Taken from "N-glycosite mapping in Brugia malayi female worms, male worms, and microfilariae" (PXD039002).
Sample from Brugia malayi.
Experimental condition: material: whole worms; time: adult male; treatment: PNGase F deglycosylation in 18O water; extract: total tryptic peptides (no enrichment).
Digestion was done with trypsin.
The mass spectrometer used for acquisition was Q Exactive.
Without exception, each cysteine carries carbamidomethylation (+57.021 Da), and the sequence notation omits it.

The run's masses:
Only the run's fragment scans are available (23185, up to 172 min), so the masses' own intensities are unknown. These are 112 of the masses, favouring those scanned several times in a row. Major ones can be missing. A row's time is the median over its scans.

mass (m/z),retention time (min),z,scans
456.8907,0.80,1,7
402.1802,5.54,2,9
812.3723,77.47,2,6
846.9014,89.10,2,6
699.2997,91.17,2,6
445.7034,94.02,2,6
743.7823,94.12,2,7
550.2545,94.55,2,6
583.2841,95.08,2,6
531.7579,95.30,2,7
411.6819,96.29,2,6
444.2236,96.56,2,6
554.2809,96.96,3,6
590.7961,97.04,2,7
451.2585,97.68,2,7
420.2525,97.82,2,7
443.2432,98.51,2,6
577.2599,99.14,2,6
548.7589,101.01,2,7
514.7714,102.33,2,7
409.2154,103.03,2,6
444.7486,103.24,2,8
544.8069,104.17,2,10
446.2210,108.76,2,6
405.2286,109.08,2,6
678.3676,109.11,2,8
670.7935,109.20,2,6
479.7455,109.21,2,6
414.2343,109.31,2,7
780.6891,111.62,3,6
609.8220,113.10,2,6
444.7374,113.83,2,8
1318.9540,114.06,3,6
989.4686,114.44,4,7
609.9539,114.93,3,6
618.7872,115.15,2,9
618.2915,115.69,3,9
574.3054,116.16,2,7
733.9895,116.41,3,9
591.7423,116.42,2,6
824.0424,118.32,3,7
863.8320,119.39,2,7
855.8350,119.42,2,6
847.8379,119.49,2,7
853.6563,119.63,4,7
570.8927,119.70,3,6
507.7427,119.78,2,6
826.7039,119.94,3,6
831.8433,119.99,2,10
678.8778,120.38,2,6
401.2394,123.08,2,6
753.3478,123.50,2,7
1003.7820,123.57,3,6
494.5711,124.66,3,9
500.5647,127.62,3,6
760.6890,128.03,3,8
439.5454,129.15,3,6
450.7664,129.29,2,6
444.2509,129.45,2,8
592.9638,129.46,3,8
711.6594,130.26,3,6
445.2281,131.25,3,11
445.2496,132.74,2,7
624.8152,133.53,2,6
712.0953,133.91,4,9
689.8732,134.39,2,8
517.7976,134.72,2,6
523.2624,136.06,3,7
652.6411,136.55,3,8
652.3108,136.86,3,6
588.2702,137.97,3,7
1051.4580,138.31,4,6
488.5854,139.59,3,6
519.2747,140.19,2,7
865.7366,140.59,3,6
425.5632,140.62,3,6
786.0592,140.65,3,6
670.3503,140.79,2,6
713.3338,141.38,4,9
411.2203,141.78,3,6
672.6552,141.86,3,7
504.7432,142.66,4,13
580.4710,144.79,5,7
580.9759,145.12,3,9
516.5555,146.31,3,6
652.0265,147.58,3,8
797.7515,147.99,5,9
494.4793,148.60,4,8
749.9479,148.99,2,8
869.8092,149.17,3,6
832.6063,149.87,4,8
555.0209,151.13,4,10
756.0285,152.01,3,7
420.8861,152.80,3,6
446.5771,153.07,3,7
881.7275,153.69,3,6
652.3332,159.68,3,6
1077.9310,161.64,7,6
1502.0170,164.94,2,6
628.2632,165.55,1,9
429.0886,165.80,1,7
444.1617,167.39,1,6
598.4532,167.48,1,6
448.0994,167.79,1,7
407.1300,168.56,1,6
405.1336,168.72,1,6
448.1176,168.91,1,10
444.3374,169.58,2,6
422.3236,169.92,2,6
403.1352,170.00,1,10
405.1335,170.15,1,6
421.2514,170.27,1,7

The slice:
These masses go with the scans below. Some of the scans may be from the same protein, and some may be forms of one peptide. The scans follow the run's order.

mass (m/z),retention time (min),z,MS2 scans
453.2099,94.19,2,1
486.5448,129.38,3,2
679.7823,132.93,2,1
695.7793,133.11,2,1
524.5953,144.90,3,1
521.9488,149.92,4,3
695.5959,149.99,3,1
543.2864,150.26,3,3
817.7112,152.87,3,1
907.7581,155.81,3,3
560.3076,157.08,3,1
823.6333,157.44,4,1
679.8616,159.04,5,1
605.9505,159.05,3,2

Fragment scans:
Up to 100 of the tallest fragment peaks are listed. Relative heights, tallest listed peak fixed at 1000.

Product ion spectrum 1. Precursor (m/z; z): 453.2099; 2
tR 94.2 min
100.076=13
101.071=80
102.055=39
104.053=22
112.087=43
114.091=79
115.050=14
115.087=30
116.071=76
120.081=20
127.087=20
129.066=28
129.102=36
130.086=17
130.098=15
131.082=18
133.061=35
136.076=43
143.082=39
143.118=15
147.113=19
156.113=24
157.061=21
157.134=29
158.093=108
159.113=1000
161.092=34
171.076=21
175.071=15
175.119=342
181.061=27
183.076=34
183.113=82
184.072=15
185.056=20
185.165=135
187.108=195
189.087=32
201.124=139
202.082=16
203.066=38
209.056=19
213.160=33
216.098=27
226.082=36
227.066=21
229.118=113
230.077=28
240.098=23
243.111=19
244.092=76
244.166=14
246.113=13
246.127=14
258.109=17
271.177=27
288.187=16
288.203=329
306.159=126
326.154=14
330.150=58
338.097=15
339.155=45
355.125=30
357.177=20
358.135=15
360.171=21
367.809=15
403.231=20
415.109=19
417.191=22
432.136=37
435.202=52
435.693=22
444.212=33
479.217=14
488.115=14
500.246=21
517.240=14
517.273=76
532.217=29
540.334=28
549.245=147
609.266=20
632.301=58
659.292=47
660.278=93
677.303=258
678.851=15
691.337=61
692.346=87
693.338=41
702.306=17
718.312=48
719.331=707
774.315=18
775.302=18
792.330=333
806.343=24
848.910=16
Leading candidate: LDQNEMR
Chance of being right: 99%
Peak assignments: y1 175.12 | y2 306.16 | y3 435.20 | y4 549.25 | y5 677.30 | y5++ 339.16 | y6 792.33 | b2 229.12 | b3 357.18 | y1-NH3 158.09 | y3-H2O 417.19 | y4-NH3 532.22 | y5-H2O 659.29 | y5-NH3 660.28 | y5-H2O++ 330.15 | y6-H2O 774.32 | y6-NH3 775.30 | a2 201.12 | internal DQN 358.14 | immonium Q 101.07 | immonium E 102.06 | immonium M 104.05 | immonium R-NH3 112.09
Likely also present: SVSDNDIR, 2+, precursor 453.22. Ions: b2 187.11 | y2 288.20 | y3 403.23 | y4 517.27 | y5 632.30 | y6 719.33

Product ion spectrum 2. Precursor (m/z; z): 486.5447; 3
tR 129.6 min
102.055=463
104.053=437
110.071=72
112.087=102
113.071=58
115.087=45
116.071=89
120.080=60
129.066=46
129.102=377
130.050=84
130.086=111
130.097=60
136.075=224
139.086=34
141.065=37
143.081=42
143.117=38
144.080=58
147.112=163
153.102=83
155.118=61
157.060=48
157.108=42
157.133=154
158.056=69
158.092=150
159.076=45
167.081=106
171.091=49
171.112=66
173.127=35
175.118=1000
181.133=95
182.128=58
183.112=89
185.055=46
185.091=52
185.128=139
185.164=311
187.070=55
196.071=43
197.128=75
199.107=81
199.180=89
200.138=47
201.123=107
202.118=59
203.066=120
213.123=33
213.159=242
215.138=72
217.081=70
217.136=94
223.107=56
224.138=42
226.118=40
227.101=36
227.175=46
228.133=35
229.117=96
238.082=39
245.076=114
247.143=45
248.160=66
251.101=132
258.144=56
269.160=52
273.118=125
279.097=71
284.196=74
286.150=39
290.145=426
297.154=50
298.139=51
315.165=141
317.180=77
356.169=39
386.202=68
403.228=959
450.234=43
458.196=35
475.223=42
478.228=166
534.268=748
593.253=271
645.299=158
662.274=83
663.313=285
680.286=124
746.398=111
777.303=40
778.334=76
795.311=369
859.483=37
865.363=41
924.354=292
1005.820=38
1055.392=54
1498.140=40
Leading candidate: KADYDSDEMLDR
Chance of being right: 99%
Peak assignments: y1 175.12 | y2 290.15 | y3 403.23 | y3++ 202.12 | y4 534.27 | y5 663.31 | y6 778.33 | y7 865.36 | b2 200.14 | b3 315.17 | b4 478.23 | b5 593.25 | b6 680.29 | b7 795.31 | b8 924.35 | b9 1055.39 | y1-H2O 157.11 | y1-NH3 158.09 | y2-NH3 273.12 | y3-NH3 386.20 | y5-H2O 645.30 | b2-H2O 182.13 | b2-NH3 183.11 | b3-H2O 297.15 | b3-NH3 298.14 | b6-H2O 662.27 | b7-H2O 777.30 | a4 450.23 | internal AD-CO 159.08 | internal DS-H2O 185.06 | internal AD 187.07 | internal LD-CO 201.12 | internal DS 203.07 | internal DE-CO 217.08 | internal LD 229.12 | internal DE 245.08 | internal DY-CO 251.10 | internal DY 279.10 | immonium E 102.06 | immonium M 104.05 | immonium R-NH3 112.09 | immonium Y 136.08

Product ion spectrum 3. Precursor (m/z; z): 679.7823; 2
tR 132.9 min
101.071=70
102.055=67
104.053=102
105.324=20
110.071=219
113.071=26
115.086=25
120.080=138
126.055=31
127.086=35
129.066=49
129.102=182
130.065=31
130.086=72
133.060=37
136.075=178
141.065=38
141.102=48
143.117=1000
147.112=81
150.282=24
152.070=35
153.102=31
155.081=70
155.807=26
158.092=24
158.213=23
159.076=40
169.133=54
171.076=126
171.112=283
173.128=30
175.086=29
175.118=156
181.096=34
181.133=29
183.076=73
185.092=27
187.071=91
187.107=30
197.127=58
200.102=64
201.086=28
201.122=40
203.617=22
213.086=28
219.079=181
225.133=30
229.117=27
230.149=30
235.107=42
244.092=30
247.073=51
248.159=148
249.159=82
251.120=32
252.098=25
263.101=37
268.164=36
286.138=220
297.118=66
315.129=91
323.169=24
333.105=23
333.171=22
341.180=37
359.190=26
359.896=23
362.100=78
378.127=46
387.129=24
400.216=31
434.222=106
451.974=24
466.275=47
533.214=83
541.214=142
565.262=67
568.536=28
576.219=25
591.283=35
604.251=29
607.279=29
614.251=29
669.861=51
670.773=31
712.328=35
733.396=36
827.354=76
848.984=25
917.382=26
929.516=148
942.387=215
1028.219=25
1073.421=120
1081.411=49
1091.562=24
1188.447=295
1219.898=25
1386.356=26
Leading candidate: GIDMDDFMGETK
Chance of being right: 99%
Peak assignments: y1 147.11 | y2 248.16 | y4 434.22 | y5 565.26 | y6 712.33 | y7 827.35 | y8 942.39 | y9 1073.42 | y10 1188.45 | b2 171.11 | b3 286.14 | y1-H2O 129.10 | y1-NH3 130.09 | y2-H2O 230.15 | y3-H2O 359.19 | b2-H2O 153.10 | a2 143.12 | parent-H2O++ 670.77 | internal GE-CO 159.08 | internal GE 187.07 | internal ID-CO 201.12 | internal DM-CO 219.08 | internal ID 229.12 | internal DF-CO 235.11 | internal DM 247.07 | internal DF 263.10 | internal DMD 362.10 | internal DDF 378.13 | immonium E 102.06 | immonium M 104.05 | immonium F 120.08

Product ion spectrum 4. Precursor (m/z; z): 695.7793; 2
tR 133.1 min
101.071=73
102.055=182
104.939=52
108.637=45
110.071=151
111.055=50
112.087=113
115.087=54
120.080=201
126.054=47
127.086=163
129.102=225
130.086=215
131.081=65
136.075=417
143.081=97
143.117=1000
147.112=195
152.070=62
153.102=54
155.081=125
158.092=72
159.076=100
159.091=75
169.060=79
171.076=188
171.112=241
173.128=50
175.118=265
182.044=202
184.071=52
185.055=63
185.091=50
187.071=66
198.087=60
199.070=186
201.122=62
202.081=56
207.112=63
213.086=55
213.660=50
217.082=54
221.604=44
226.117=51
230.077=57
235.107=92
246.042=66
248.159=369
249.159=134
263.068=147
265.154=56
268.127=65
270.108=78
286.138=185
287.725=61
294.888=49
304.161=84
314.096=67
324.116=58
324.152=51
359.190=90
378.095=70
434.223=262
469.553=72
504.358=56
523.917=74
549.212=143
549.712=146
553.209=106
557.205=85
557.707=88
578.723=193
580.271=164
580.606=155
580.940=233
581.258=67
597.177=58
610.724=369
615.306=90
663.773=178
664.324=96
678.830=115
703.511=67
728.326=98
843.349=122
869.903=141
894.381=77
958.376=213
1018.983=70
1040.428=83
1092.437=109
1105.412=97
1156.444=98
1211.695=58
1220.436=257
Compared with scan 3, this peptide measures about 31.99 Da heavier. Recurring here: scan 3's b2, b3, y1, y2 and y4. Shifted by that mass: scan 3's y9 to 1105.41, y10 to 1220.44.
Leading candidate: GIDM(ox)DDFM(ox)GETK
Chance of being right: 99%
Peak assignments: y1 147.11 | y2 248.16 | y4 434.22 | y5 581.26 | y6 728.33 | y7 843.35 | y8 958.38 | y9 1105.41 | y9++ 553.21 | y10 1220.44 | y10++ 610.72 | b2 171.11 | b3 286.14 | y1-H2O 129.10 | y1-NH3 130.09 | y3-H2O 359.19 | y6-CH4SO 664.32 | y8-CH4SO 894.38 | y10-CH4SO 1156.44 | y10-CH4SO++ 578.72 | b2-H2O 153.10 | b3-H2O 268.13 | a2 143.12 | parent-CH4SO++ 663.77 | internal DM(ox)D 378.10 | immonium E 102.06 | immonium F 120.08

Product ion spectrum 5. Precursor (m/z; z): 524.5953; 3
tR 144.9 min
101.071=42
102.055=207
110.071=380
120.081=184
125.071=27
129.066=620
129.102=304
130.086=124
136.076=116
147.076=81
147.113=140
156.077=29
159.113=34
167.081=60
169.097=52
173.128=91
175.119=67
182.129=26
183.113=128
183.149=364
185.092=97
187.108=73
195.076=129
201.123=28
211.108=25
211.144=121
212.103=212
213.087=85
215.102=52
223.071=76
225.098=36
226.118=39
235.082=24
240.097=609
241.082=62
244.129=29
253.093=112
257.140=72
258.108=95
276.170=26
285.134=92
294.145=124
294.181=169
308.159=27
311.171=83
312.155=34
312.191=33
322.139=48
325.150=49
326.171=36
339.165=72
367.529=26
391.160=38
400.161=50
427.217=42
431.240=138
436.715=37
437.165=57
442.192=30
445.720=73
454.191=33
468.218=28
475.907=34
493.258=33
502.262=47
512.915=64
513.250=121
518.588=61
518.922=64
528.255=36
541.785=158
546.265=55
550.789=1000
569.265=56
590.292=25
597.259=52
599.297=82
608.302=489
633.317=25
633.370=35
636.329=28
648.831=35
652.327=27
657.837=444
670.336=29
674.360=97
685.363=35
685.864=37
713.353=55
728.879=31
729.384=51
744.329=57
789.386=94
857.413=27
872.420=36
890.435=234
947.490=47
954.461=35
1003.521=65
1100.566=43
Leading candidate: EQVDPLTDKDHFK
Chance of being right: 99%
Peak assignments: y1 147.11 | y2 294.18 | y3 431.24 | y4 546.27 | y5 674.36 | y6 789.39 | y7 890.44 | y7++ 445.72 | y8 1003.52 | y8++ 502.26 | y9 1100.57 | y9++ 550.79 | y10++ 608.30 | y11++ 657.84 | b2 258.11 | y1-H2O 129.10 | y1-NH3 130.09 | y2-H2O 276.17 | y4-H2O 528.26 | y7-H2O 872.42 | y7-H2O++ 436.72 | y8-H2O++ 493.26 | y9-H2O++ 541.79 | y10-H2O++ 599.30 | y11-H2O++ 648.83 | y12-NH3++ 713.35 | b2-H2O 240.10 | b2-NH3 241.08 | b3-H2O 339.17 | b4-H2O 454.19 | a1 102.06 | parent-H2O+++ 518.59 | parent-NH3+++ 518.92 | internal PL-CO 183.15 | internal DP-CO 185.09 | internal VD-CO 187.11 | internal PL 211.14 | internal DP 213.09 | internal VD 215.10 | internal DH-CO 225.10 | internal DK 244.13 | internal DH 253.09 | internal HF-CO 257.14 | internal HF 285.13 | internal VDP 312.16 | internal PLT 312.19 | internal DPL 326.17 | internal DHF 400.16 | internal DPLT 427.22 | internal PLTDKD 670.34 | immonium Q 101.07 | immonium H 110.07 | immonium F 120.08

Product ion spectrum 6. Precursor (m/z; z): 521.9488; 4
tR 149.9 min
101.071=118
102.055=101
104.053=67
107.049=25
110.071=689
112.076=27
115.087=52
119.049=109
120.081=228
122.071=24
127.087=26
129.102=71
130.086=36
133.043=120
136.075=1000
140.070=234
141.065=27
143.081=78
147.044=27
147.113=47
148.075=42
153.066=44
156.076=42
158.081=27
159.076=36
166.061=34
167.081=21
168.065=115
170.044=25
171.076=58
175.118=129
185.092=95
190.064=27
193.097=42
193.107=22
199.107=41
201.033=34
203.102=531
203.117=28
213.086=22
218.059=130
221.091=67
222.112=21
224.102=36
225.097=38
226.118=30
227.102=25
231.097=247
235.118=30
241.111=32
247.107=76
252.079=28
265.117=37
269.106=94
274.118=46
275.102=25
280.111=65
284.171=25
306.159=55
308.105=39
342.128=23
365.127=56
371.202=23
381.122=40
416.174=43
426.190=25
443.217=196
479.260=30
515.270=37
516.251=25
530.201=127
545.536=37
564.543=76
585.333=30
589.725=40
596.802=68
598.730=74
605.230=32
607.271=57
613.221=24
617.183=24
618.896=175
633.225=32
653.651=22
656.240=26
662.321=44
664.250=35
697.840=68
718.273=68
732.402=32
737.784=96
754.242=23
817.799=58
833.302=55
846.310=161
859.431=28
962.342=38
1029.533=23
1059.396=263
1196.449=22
Leading candidate: TEYGCFMHPEDCDHMR
Chance of being right: 99%
Peak assignments: y1 175.12 | y2 306.16 | y3 443.22 | y3++ 222.11 | y5 718.27 | y6 833.30 | y7 962.34 | y8 1059.40 | y8++ 530.20 | y9 1196.45 | y9++ 598.73 | y10++ 664.25 | y11++ 737.78 | y12++ 817.80 | y12+++ 545.54 | y13++ 846.31 | y13+++ 564.54 | y14+++ 618.90 | b2 231.10 | y3-NH3 426.19 | y9-H2O++ 589.73 | b2-H2O 213.09 | a2 203.10 | internal GC-CO 190.06 | internal YG-CO 193.10 | internal PE-CO 199.11 | internal GC 218.06 | internal YG 221.09 | internal PE 227.10 | internal HP 235.12 | internal MH-CO 241.11 | internal MH 269.11 | internal CF-CO 280.11 | internal CF 308.11 | internal PED 342.13 | internal GCF 365.13 | internal YGC 381.12 | internal FMH 416.17 | internal PEDCD 617.18 | internal PEDCDH 754.24 | immonium E 102.06 | immonium M 104.05 | immonium H 110.07 | immonium F 120.08 | immonium C(cam) 133.04 | immonium Y 136.08

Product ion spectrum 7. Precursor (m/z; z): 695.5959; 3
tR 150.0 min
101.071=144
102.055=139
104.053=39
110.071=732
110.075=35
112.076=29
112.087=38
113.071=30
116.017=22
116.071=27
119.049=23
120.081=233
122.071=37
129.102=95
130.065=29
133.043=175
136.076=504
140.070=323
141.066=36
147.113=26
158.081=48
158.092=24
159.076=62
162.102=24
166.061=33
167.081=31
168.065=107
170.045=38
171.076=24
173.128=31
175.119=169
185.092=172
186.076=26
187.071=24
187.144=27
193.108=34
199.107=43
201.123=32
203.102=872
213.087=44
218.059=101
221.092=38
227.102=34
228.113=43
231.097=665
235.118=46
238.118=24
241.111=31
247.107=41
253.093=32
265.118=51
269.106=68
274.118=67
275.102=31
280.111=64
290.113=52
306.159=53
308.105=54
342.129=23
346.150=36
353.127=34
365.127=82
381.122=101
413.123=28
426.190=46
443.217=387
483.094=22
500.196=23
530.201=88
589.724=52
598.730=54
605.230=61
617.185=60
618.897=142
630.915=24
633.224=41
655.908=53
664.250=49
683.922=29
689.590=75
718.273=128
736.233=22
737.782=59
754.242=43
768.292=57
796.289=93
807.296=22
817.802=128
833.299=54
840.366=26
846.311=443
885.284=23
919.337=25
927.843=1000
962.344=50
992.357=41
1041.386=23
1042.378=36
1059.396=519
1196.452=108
Same neutral mass as scan 6, at another charge and at about the same time. Shared peaks include that scan's y8++, y9, y9++, y10++, y11++, y12++, y13++ and y14+++.
Leading candidate: TEYGCFMHPEDCDHMR
Chance of being right: 99%
Peak assignments: y1 175.12 | y2 306.16 | y3 443.22 | y5 718.27 | y6 833.30 | y7 962.34 | y8 1059.40 | y8++ 530.20 | y9 1196.45 | y9++ 598.73 | y10++ 664.25 | y11++ 737.78 | y12++ 817.80 | y13++ 846.31 | y14++ 927.84 | y14+++ 618.90 | y15++ 992.36 | b2 231.10 | y1-NH3 158.09 | y3-NH3 426.19 | y8-H2O 1041.39 | y8-NH3 1042.38 | y9-H2O++ 589.72 | y14-NH3++ 919.34 | b2-H2O 213.09 | a2 203.10 | parent-H2O+++ 689.59 | internal PE-CO 199.11 | internal GC 218.06 | internal YG 221.09 | internal PE 227.10 | internal HP 235.12 | internal MH-CO 241.11 | internal DH 253.09 | internal MH 269.11 | internal CF-CO 280.11 | internal CF 308.11 | internal PED 342.13 | internal GCF 365.13 | internal YGC 381.12 | internal CDH 413.12 | internal PEDCD 617.19 | internal PEDCDH 754.24 | immonium E 102.06 | immonium M 104.05 | immonium H 110.07 | immonium R-NH3 112.09 | immonium F 120.08 | immonium C(cam) 133.04 | immonium Y 136.08

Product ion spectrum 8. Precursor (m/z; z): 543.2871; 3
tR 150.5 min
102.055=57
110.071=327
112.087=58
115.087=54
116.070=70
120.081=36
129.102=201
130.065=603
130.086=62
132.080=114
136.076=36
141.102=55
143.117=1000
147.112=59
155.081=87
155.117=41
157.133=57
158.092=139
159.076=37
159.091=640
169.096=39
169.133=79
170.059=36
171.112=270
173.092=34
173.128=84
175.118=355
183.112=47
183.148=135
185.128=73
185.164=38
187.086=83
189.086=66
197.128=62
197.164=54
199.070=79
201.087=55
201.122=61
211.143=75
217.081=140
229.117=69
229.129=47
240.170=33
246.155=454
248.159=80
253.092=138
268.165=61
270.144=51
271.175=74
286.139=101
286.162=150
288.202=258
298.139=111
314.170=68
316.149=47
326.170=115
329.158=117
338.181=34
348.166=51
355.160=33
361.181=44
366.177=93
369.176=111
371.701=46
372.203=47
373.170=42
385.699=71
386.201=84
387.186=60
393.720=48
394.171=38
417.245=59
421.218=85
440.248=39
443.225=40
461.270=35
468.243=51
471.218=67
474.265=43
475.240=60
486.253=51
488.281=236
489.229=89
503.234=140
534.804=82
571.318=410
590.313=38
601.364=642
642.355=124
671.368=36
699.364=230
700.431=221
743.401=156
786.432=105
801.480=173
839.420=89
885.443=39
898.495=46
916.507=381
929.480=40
Leading candidate: KASDSPLWTAPLDAR
Chance of being right: 99%
Peak assignments: y1 175.12 | y2 246.16 | y3 361.18 | y4 474.27 | y5 571.32 | y5++ 286.16 | y6 642.36 | y7 743.40 | y7++ 372.20 | y8 929.48 | b5 489.23 | b7 699.36 | b8 885.44 | b8++ 443.23 | y1-NH3 158.09 | y2-NH3 229.13 | b2-NH3 183.11 | b3-NH3 270.14 | b5-H2O 471.22 | a7 671.37 | internal PLD 326.17 | immonium R-NH3 112.09 | immonium W 159.09

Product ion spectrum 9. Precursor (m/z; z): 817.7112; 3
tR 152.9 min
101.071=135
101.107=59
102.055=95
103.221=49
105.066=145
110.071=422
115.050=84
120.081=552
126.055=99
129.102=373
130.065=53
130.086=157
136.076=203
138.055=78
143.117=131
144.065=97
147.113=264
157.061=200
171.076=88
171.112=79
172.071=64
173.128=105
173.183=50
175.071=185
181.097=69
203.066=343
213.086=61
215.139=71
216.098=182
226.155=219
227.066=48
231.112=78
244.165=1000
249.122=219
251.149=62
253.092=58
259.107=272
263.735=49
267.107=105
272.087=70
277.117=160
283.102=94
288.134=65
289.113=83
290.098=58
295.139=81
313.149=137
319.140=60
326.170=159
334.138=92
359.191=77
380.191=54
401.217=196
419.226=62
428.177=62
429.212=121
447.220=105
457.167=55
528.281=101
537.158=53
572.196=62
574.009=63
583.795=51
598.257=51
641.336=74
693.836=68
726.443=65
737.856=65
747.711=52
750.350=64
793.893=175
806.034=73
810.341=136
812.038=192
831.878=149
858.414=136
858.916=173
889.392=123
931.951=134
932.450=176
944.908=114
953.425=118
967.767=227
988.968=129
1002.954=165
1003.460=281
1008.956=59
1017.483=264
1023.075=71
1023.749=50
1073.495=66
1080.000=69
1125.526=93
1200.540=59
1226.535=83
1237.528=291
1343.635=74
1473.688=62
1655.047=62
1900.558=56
Leading candidate: SDSQGNFELSGYIHEMSPIDPK
Chance of being right: 99%
Peak assignments: y1 147.11 | y2 244.17 | y3 359.19 | y10++ 583.80 | y12++ 693.84 | y13 1473.69 | y14++ 793.89 | y15++ 858.41 | y16++ 931.95 | y17++ 988.97 | y18++ 1017.48 | y20+++ 750.35 | b2 203.07 | b3 290.10 | y1-H2O 129.10 | y1-NH3 130.09 | y2-H2O 226.16 | b3-H2O 272.09 | b5-H2O 457.17 | b6-NH3 572.20 | a2 175.07 | parent-NH3+++ 812.04 | internal GNF 319.14 | internal PID 326.17 | internal IHE 380.19 | immonium Q 101.07 | immonium K 101.11 | immonium E 102.06 | immonium H 110.07 | immonium F 120.08 | immonium Y 136.08 | y15++ iso1 858.92 | y16++ iso1 932.45

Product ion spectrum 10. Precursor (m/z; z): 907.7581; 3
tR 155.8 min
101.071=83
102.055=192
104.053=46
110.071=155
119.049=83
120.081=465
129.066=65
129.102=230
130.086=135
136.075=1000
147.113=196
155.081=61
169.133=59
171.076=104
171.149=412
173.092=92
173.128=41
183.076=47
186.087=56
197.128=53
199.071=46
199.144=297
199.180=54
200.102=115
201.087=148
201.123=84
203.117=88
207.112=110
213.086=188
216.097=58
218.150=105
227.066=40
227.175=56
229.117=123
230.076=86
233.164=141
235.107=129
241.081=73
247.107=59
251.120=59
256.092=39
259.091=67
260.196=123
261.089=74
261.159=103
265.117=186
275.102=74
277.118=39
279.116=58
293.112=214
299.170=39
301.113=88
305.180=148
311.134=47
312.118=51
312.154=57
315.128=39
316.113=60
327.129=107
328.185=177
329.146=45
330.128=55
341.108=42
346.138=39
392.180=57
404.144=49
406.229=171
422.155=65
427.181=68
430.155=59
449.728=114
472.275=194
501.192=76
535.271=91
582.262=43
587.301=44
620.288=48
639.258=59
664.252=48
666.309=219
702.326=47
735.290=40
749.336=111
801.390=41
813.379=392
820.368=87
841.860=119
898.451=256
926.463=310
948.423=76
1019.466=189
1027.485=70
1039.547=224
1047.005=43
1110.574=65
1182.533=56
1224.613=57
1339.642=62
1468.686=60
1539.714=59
Leading candidate: VVEYEEAQAYAEDNALLFMETSAK
Chance of being right: 99%
Peak assignments: y1 147.11 | y2 218.15 | y3 305.18 | y4 406.23 | y5 535.27 | y6 666.31 | y7 813.38 | y8 926.46 | y9 1039.55 | y10 1110.57 | y11 1224.61 | y12 1339.64 | y13 1468.69 | y14 1539.71 | b2 199.14 | b3 328.19 | b5 620.29 | b6 749.34 | b7 820.37 | b8 948.42 | b9 1019.47 | b10 1182.53 | y1-H2O 129.10 | y1-NH3 130.09 | y2-NH3 201.12 | a2 171.15 | internal EA-CO 173.09 | internal EA-H2O 183.08 | internal NA 186.09 | internal LL-CO 199.18 | internal AQ 200.10 | internal EA 201.09 | internal AY-CO 207.11 | internal LL 227.18 | internal VE 229.12 | internal DN 230.08 | internal LF-CO 233.16 | internal AY 235.11 | internal EE-H2O 241.08 | internal FM-CO 251.12 | internal EE 259.09 | internal ME 261.09 | internal LF 261.16 | internal EY-CO 265.12 | internal EY-H2O 275.10 | internal FM 279.12 | internal EY 293.11 | internal NAL 299.17 | internal DNA 301.11 | internal EAQ-H2O 311.13 | internal EEA-H2O 312.12 | internal AED 316.11 | internal EAQ 329.15 | internal EEA 330.13 | internal VEY 392.18 | internal EYE-H2O 404.14 | internal EYE 422.16 | internal AEDN 430.16 | immonium Q 101.07 | immonium E 102.06 | immonium M 104.05 | immonium F 120.08 | immonium Y 136.08

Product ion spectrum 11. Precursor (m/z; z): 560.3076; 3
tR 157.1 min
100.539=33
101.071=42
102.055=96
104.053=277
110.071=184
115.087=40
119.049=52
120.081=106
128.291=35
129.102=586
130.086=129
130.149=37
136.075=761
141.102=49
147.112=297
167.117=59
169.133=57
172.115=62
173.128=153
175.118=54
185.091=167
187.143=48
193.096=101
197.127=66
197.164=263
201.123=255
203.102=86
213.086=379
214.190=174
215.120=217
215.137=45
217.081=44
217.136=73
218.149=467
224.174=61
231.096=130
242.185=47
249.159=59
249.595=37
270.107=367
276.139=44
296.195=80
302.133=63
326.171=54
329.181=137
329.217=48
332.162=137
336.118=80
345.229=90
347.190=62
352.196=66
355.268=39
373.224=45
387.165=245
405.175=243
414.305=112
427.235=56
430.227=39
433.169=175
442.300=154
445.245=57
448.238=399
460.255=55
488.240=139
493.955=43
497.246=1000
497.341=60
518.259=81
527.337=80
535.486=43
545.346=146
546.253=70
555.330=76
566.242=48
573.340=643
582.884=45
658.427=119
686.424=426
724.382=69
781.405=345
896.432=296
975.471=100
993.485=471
Leading candidate: KISIMIPDGYITEAK
Chance of being right: 99%
Peak assignments: y1 147.11 | y2 218.15 | y3 347.19 | y4 448.24 | y6 724.38 | y7 781.41 | y8 896.43 | y9 993.49 | y9++ 497.25 | b2 242.19 | b3 329.22 | b4 442.30 | b5 573.34 | b6 686.42 | y1-H2O 129.10 | y1-NH3 130.09 | y2-NH3 201.12 | y3-H2O 329.18 | y4-H2O 430.23 | y9-H2O 975.47 | y9-H2O++ 488.24 | b2-H2O 224.17 | b5-H2O 555.33 | a2 214.19 | a4 414.31 | a5 545.35 | a6 658.43 | internal PD-CO 185.09 | internal IT-CO 187.14 | internal IT-H2O 197.13 | internal TE-CO 203.10 | internal PD 213.09 | internal IT 215.14 | internal TE 231.10 | internal PDG 270.11 | internal TEA 302.13 | internal IPD 326.17 | internal SIM 332.16 | internal DGY 336.12 | internal PDGY 433.17 | internal ISIM 445.25 | internal PDGYI 546.25 | immonium E 102.06 | immonium M 104.05 | immonium Y 136.08

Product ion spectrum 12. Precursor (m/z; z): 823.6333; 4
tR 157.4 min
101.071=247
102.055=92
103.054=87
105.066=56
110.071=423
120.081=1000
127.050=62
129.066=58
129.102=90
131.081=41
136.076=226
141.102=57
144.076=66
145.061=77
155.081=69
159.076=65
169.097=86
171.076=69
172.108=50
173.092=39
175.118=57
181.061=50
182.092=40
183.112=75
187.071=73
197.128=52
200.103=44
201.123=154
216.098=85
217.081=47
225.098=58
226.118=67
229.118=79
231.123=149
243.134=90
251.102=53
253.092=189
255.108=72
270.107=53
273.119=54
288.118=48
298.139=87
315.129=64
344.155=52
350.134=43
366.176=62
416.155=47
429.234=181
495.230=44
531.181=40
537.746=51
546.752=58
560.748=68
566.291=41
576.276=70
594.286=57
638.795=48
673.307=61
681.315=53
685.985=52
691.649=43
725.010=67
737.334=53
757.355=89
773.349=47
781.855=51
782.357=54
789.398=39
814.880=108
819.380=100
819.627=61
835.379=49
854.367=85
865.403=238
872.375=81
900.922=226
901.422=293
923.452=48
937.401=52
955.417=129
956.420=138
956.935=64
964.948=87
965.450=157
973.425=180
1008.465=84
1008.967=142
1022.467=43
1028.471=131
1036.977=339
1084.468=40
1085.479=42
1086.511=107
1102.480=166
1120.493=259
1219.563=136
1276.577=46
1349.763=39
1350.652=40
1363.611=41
Leading candidate: EVLDHYDTFVGSQATDYGEQLNKHDPAEL
Chance of being right: 99%
Peak assignments: y4 429.23 | y6 681.32 | y8 923.45 | y12 1350.65 | y14++ 814.88 | y15++ 865.40 | y16++ 900.92 | y17++ 964.95 | y18++ 1008.47 | y19++ 1036.98 | y19+++ 691.65 | y20++ 1086.51 | b2 229.12 | b5 594.29 | b6 757.36 | b7 872.38 | b8 973.43 | b9 1120.49 | b9++ 560.75 | b10 1219.56 | b11 1276.58 | b11++ 638.80 | b12 1363.61 | b14++ 781.86 | y2-H2O 243.13 | y19-NH3++ 1028.47 | b5-H2O 576.28 | b7-H2O 854.37 | b8-H2O 955.42 | b9-H2O 1102.48 | b12-H2O++ 673.31 | b13-H2O++ 737.33 | b14-NH3++ 773.35 | a1 102.06 | a2 201.12 | a5 566.29 | parent-NH3++++ 819.38 | internal GS-H2O 127.05 | internal PA-CO 141.10 | internal GS 145.06 | internal AT-H2O 155.08 | internal GE-CO 159.08 | internal PA 169.10 | internal QA-CO 172.11 | internal AT 173.09 | internal GE 187.07 | internal QA 200.10 | internal SQ 216.10 | internal DT 217.08 | internal DH-CO 225.10 | internal DH 253.09 | internal GSQ-H2O 255.11 | internal ATD-H2O 270.11 | internal GSQ 273.12 | internal ATD 288.12 | internal PAE 298.14 | internal GEQ 315.13 | internal GSQA 344.16 | internal YGE 350.13 | internal LDH 366.18 | internal DHY 416.16 | internal NKHD 495.23 | internal DHYD 531.18 | immonium Q 101.07 | immonium H 110.07 | immonium F 120.08 | immonium Y 136.08 | b14++ iso1 782.36 | parent-NH3++++ iso1 819.63 | y16++ iso1 901.42 | b8-H2O iso1 956.42 | y17++ iso1 965.45 | y18++ iso1 1008.97

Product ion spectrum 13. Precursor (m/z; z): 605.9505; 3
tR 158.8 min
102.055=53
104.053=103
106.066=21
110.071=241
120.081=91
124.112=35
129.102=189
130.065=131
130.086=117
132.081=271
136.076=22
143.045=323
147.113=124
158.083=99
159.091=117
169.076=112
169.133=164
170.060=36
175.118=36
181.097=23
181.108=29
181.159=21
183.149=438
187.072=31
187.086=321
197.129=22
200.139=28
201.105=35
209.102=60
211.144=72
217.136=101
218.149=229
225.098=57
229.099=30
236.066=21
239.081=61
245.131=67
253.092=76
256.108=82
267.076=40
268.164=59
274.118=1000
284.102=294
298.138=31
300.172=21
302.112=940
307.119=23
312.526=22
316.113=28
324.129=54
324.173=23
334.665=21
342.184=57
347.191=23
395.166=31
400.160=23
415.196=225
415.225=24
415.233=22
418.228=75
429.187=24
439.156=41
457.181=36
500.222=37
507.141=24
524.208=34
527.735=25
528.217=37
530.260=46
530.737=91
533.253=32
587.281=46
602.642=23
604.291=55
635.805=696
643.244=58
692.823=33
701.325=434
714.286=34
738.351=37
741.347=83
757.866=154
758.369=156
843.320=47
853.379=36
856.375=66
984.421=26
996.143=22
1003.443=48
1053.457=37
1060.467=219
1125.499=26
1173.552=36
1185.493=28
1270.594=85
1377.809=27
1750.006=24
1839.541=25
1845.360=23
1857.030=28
Leading candidate: DWIMPIGFDHADAEAK
Chance of being right: 99%
Peak assignments: y1 147.11 | y2 218.15 | y3 347.19 | y4 418.23 | y5 533.25 | y6 604.29 | y7 741.35 | y8 856.38 | y9 1003.44 | y10 1060.47 | y10++ 530.74 | y11 1173.55 | y11++ 587.28 | y12 1270.59 | y12++ 635.81 | y13++ 701.33 | y14++ 757.87 | b2 302.11 | b3 415.20 | y1-H2O 129.10 | y1-NH3 130.09 | y2-H2O 200.14 | y4-NH3++ 201.11 | b2-H2O 284.10 | a2 274.12 | internal HA-CO 181.11 | internal PI-CO 183.15 | internal AD 187.07 | internal HA 209.10 | internal PI 211.14 | internal IM-CO 217.14 | internal DH-CO 225.10 | internal MP 229.10 | internal IM 245.13 | internal DH 253.09 | internal PIG 268.16 | internal WI 300.17 | internal DAE 316.11 | internal DHA 324.13 | internal IMP 342.18 | internal HADA 395.17 | internal FDH 400.16 | internal PIGF 415.23 | internal DHAD 439.16 | internal GFDH 457.18 | internal PIGFD 530.26 | immonium E 102.06 | immonium M 104.05 | immonium H 110.07 | immonium F 120.08 | immonium W 159.09 | y14++ iso1 758.37

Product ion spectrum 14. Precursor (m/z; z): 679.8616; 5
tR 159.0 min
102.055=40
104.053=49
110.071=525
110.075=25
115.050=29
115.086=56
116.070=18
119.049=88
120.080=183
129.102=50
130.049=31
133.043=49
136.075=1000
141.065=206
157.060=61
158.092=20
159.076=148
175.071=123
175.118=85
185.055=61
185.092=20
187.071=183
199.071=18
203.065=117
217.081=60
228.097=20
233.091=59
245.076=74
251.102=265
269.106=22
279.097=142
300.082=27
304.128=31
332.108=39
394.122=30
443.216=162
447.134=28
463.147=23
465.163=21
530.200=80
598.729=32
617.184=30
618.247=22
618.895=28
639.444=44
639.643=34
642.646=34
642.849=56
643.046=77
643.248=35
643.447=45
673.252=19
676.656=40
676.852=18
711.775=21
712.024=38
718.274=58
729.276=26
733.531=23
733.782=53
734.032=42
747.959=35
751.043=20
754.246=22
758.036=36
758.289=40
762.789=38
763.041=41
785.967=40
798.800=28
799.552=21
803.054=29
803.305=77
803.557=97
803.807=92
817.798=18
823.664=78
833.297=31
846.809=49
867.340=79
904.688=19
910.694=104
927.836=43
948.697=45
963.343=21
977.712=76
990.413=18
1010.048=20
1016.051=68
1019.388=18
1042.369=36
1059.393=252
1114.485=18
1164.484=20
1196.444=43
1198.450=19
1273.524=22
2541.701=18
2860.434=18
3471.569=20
Relative to scan 6, the neutral mass is about 1310.51 Da heavier. Recurring here: scan 6's y5, y6, y8, y8++, y9, y9++, y12++ and y14+++.
Leading candidate: ADYDSDEMLDRTEYGCFMHPEDCDHMR
Chance of being right: 99%
Peak assignments: y1 175.12 | y3 443.22 | y5 718.27 | y6 833.30 | y8 1059.39 | y8++ 530.20 | y9 1196.44 | y9++ 598.73 | y12++ 817.80 | y14++ 927.84 | y14+++ 618.90 | y18+++ 785.97 | y19+++ 823.66 | y20+++ 867.34 | y22+++ 948.70 | y23+++ 977.71 | y24+++ 1016.05 | y25^5 642.65 | b2 187.07 | b4 465.16 | y1-NH3 158.09 | y8-NH3 1042.37 | y11-NH3++ 729.28 | b13-NH3++ 762.79 | a2 159.08 | internal DS-CO 175.07 | internal DS-H2O 185.06 | internal DS 203.07 | internal DE-CO 217.08 | internal DE 245.08 | internal DY-CO 251.10 | internal MH 269.11 | internal DY 279.10 | internal SDE 332.11 | internal DYD 394.12 | internal DSDE 447.13 | internal SDEM 463.15 | internal PEDCD 617.18 | internal PEDCDH 754.25 | immonium E 102.06 | immonium M 104.05 | immonium H 110.07 | immonium F 120.08 | immonium C(cam) 133.04 | immonium Y 136.08 | y25^5 iso1 642.85 | y25^5 iso2 643.05 | y25^5 iso3 643.25

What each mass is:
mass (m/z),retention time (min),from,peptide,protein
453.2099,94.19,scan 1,LDQNEMR,Bma-calu-1
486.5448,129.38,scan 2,KADYDSDEMLDR,Bma-calu-1
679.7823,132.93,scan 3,GIDMDDFMGETK,bma-ttr-5.3
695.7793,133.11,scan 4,GIDM(ox)DDFM(ox)GETK,bma-ttr-5.3
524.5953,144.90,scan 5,EQVDPLTDKDHFK,Bma-calu-1
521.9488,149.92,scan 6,TEYGCFMHPEDCDHMR,Bma-calu-1
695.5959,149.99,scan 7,TEYGCFMHPEDCDHMR,Bma-calu-1
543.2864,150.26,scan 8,KASDSPLWTAPLDAR,Bm9751 (A0A1I9G6X3)
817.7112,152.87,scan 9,SDSQGNFELSGYIHEMSPIDPK,bma-ttr-5.3
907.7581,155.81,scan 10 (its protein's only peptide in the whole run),VVEYEEAQAYAEDNALLFMETSAK,bma-rab-5.2 (rests on one peptide)
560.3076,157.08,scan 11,KISIMIPDGYITEAK,bma-ttr-5.3
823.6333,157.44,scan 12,EVLDHYDTFVGSQATDYGEQLNKHDPAEL,Bma-calu-1
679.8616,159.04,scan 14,ADYDSDEMLDRTEYGCFMHPEDCDHMR,Bma-calu-1
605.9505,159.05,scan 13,DWIMPIGFDHADAEAK,Bma-calu-1

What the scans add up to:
- Scans 1, 2, 5, 6, 7, 12, 13 and 14: 7 peptides of Reticulocalbin-3 (Bma-calu-1, A0A4E9ETW3). These scans cover residues 17-29, 148-175, 239-261 and 279-307 of its 307 residues.
- Scans 3, 4, 9 and 11: 3 peptides of Bm6061 (bma-ttr-5.3, A0A0J9Y7E7). These scans cover residues 55-88 and 105-119 of its 145 residues.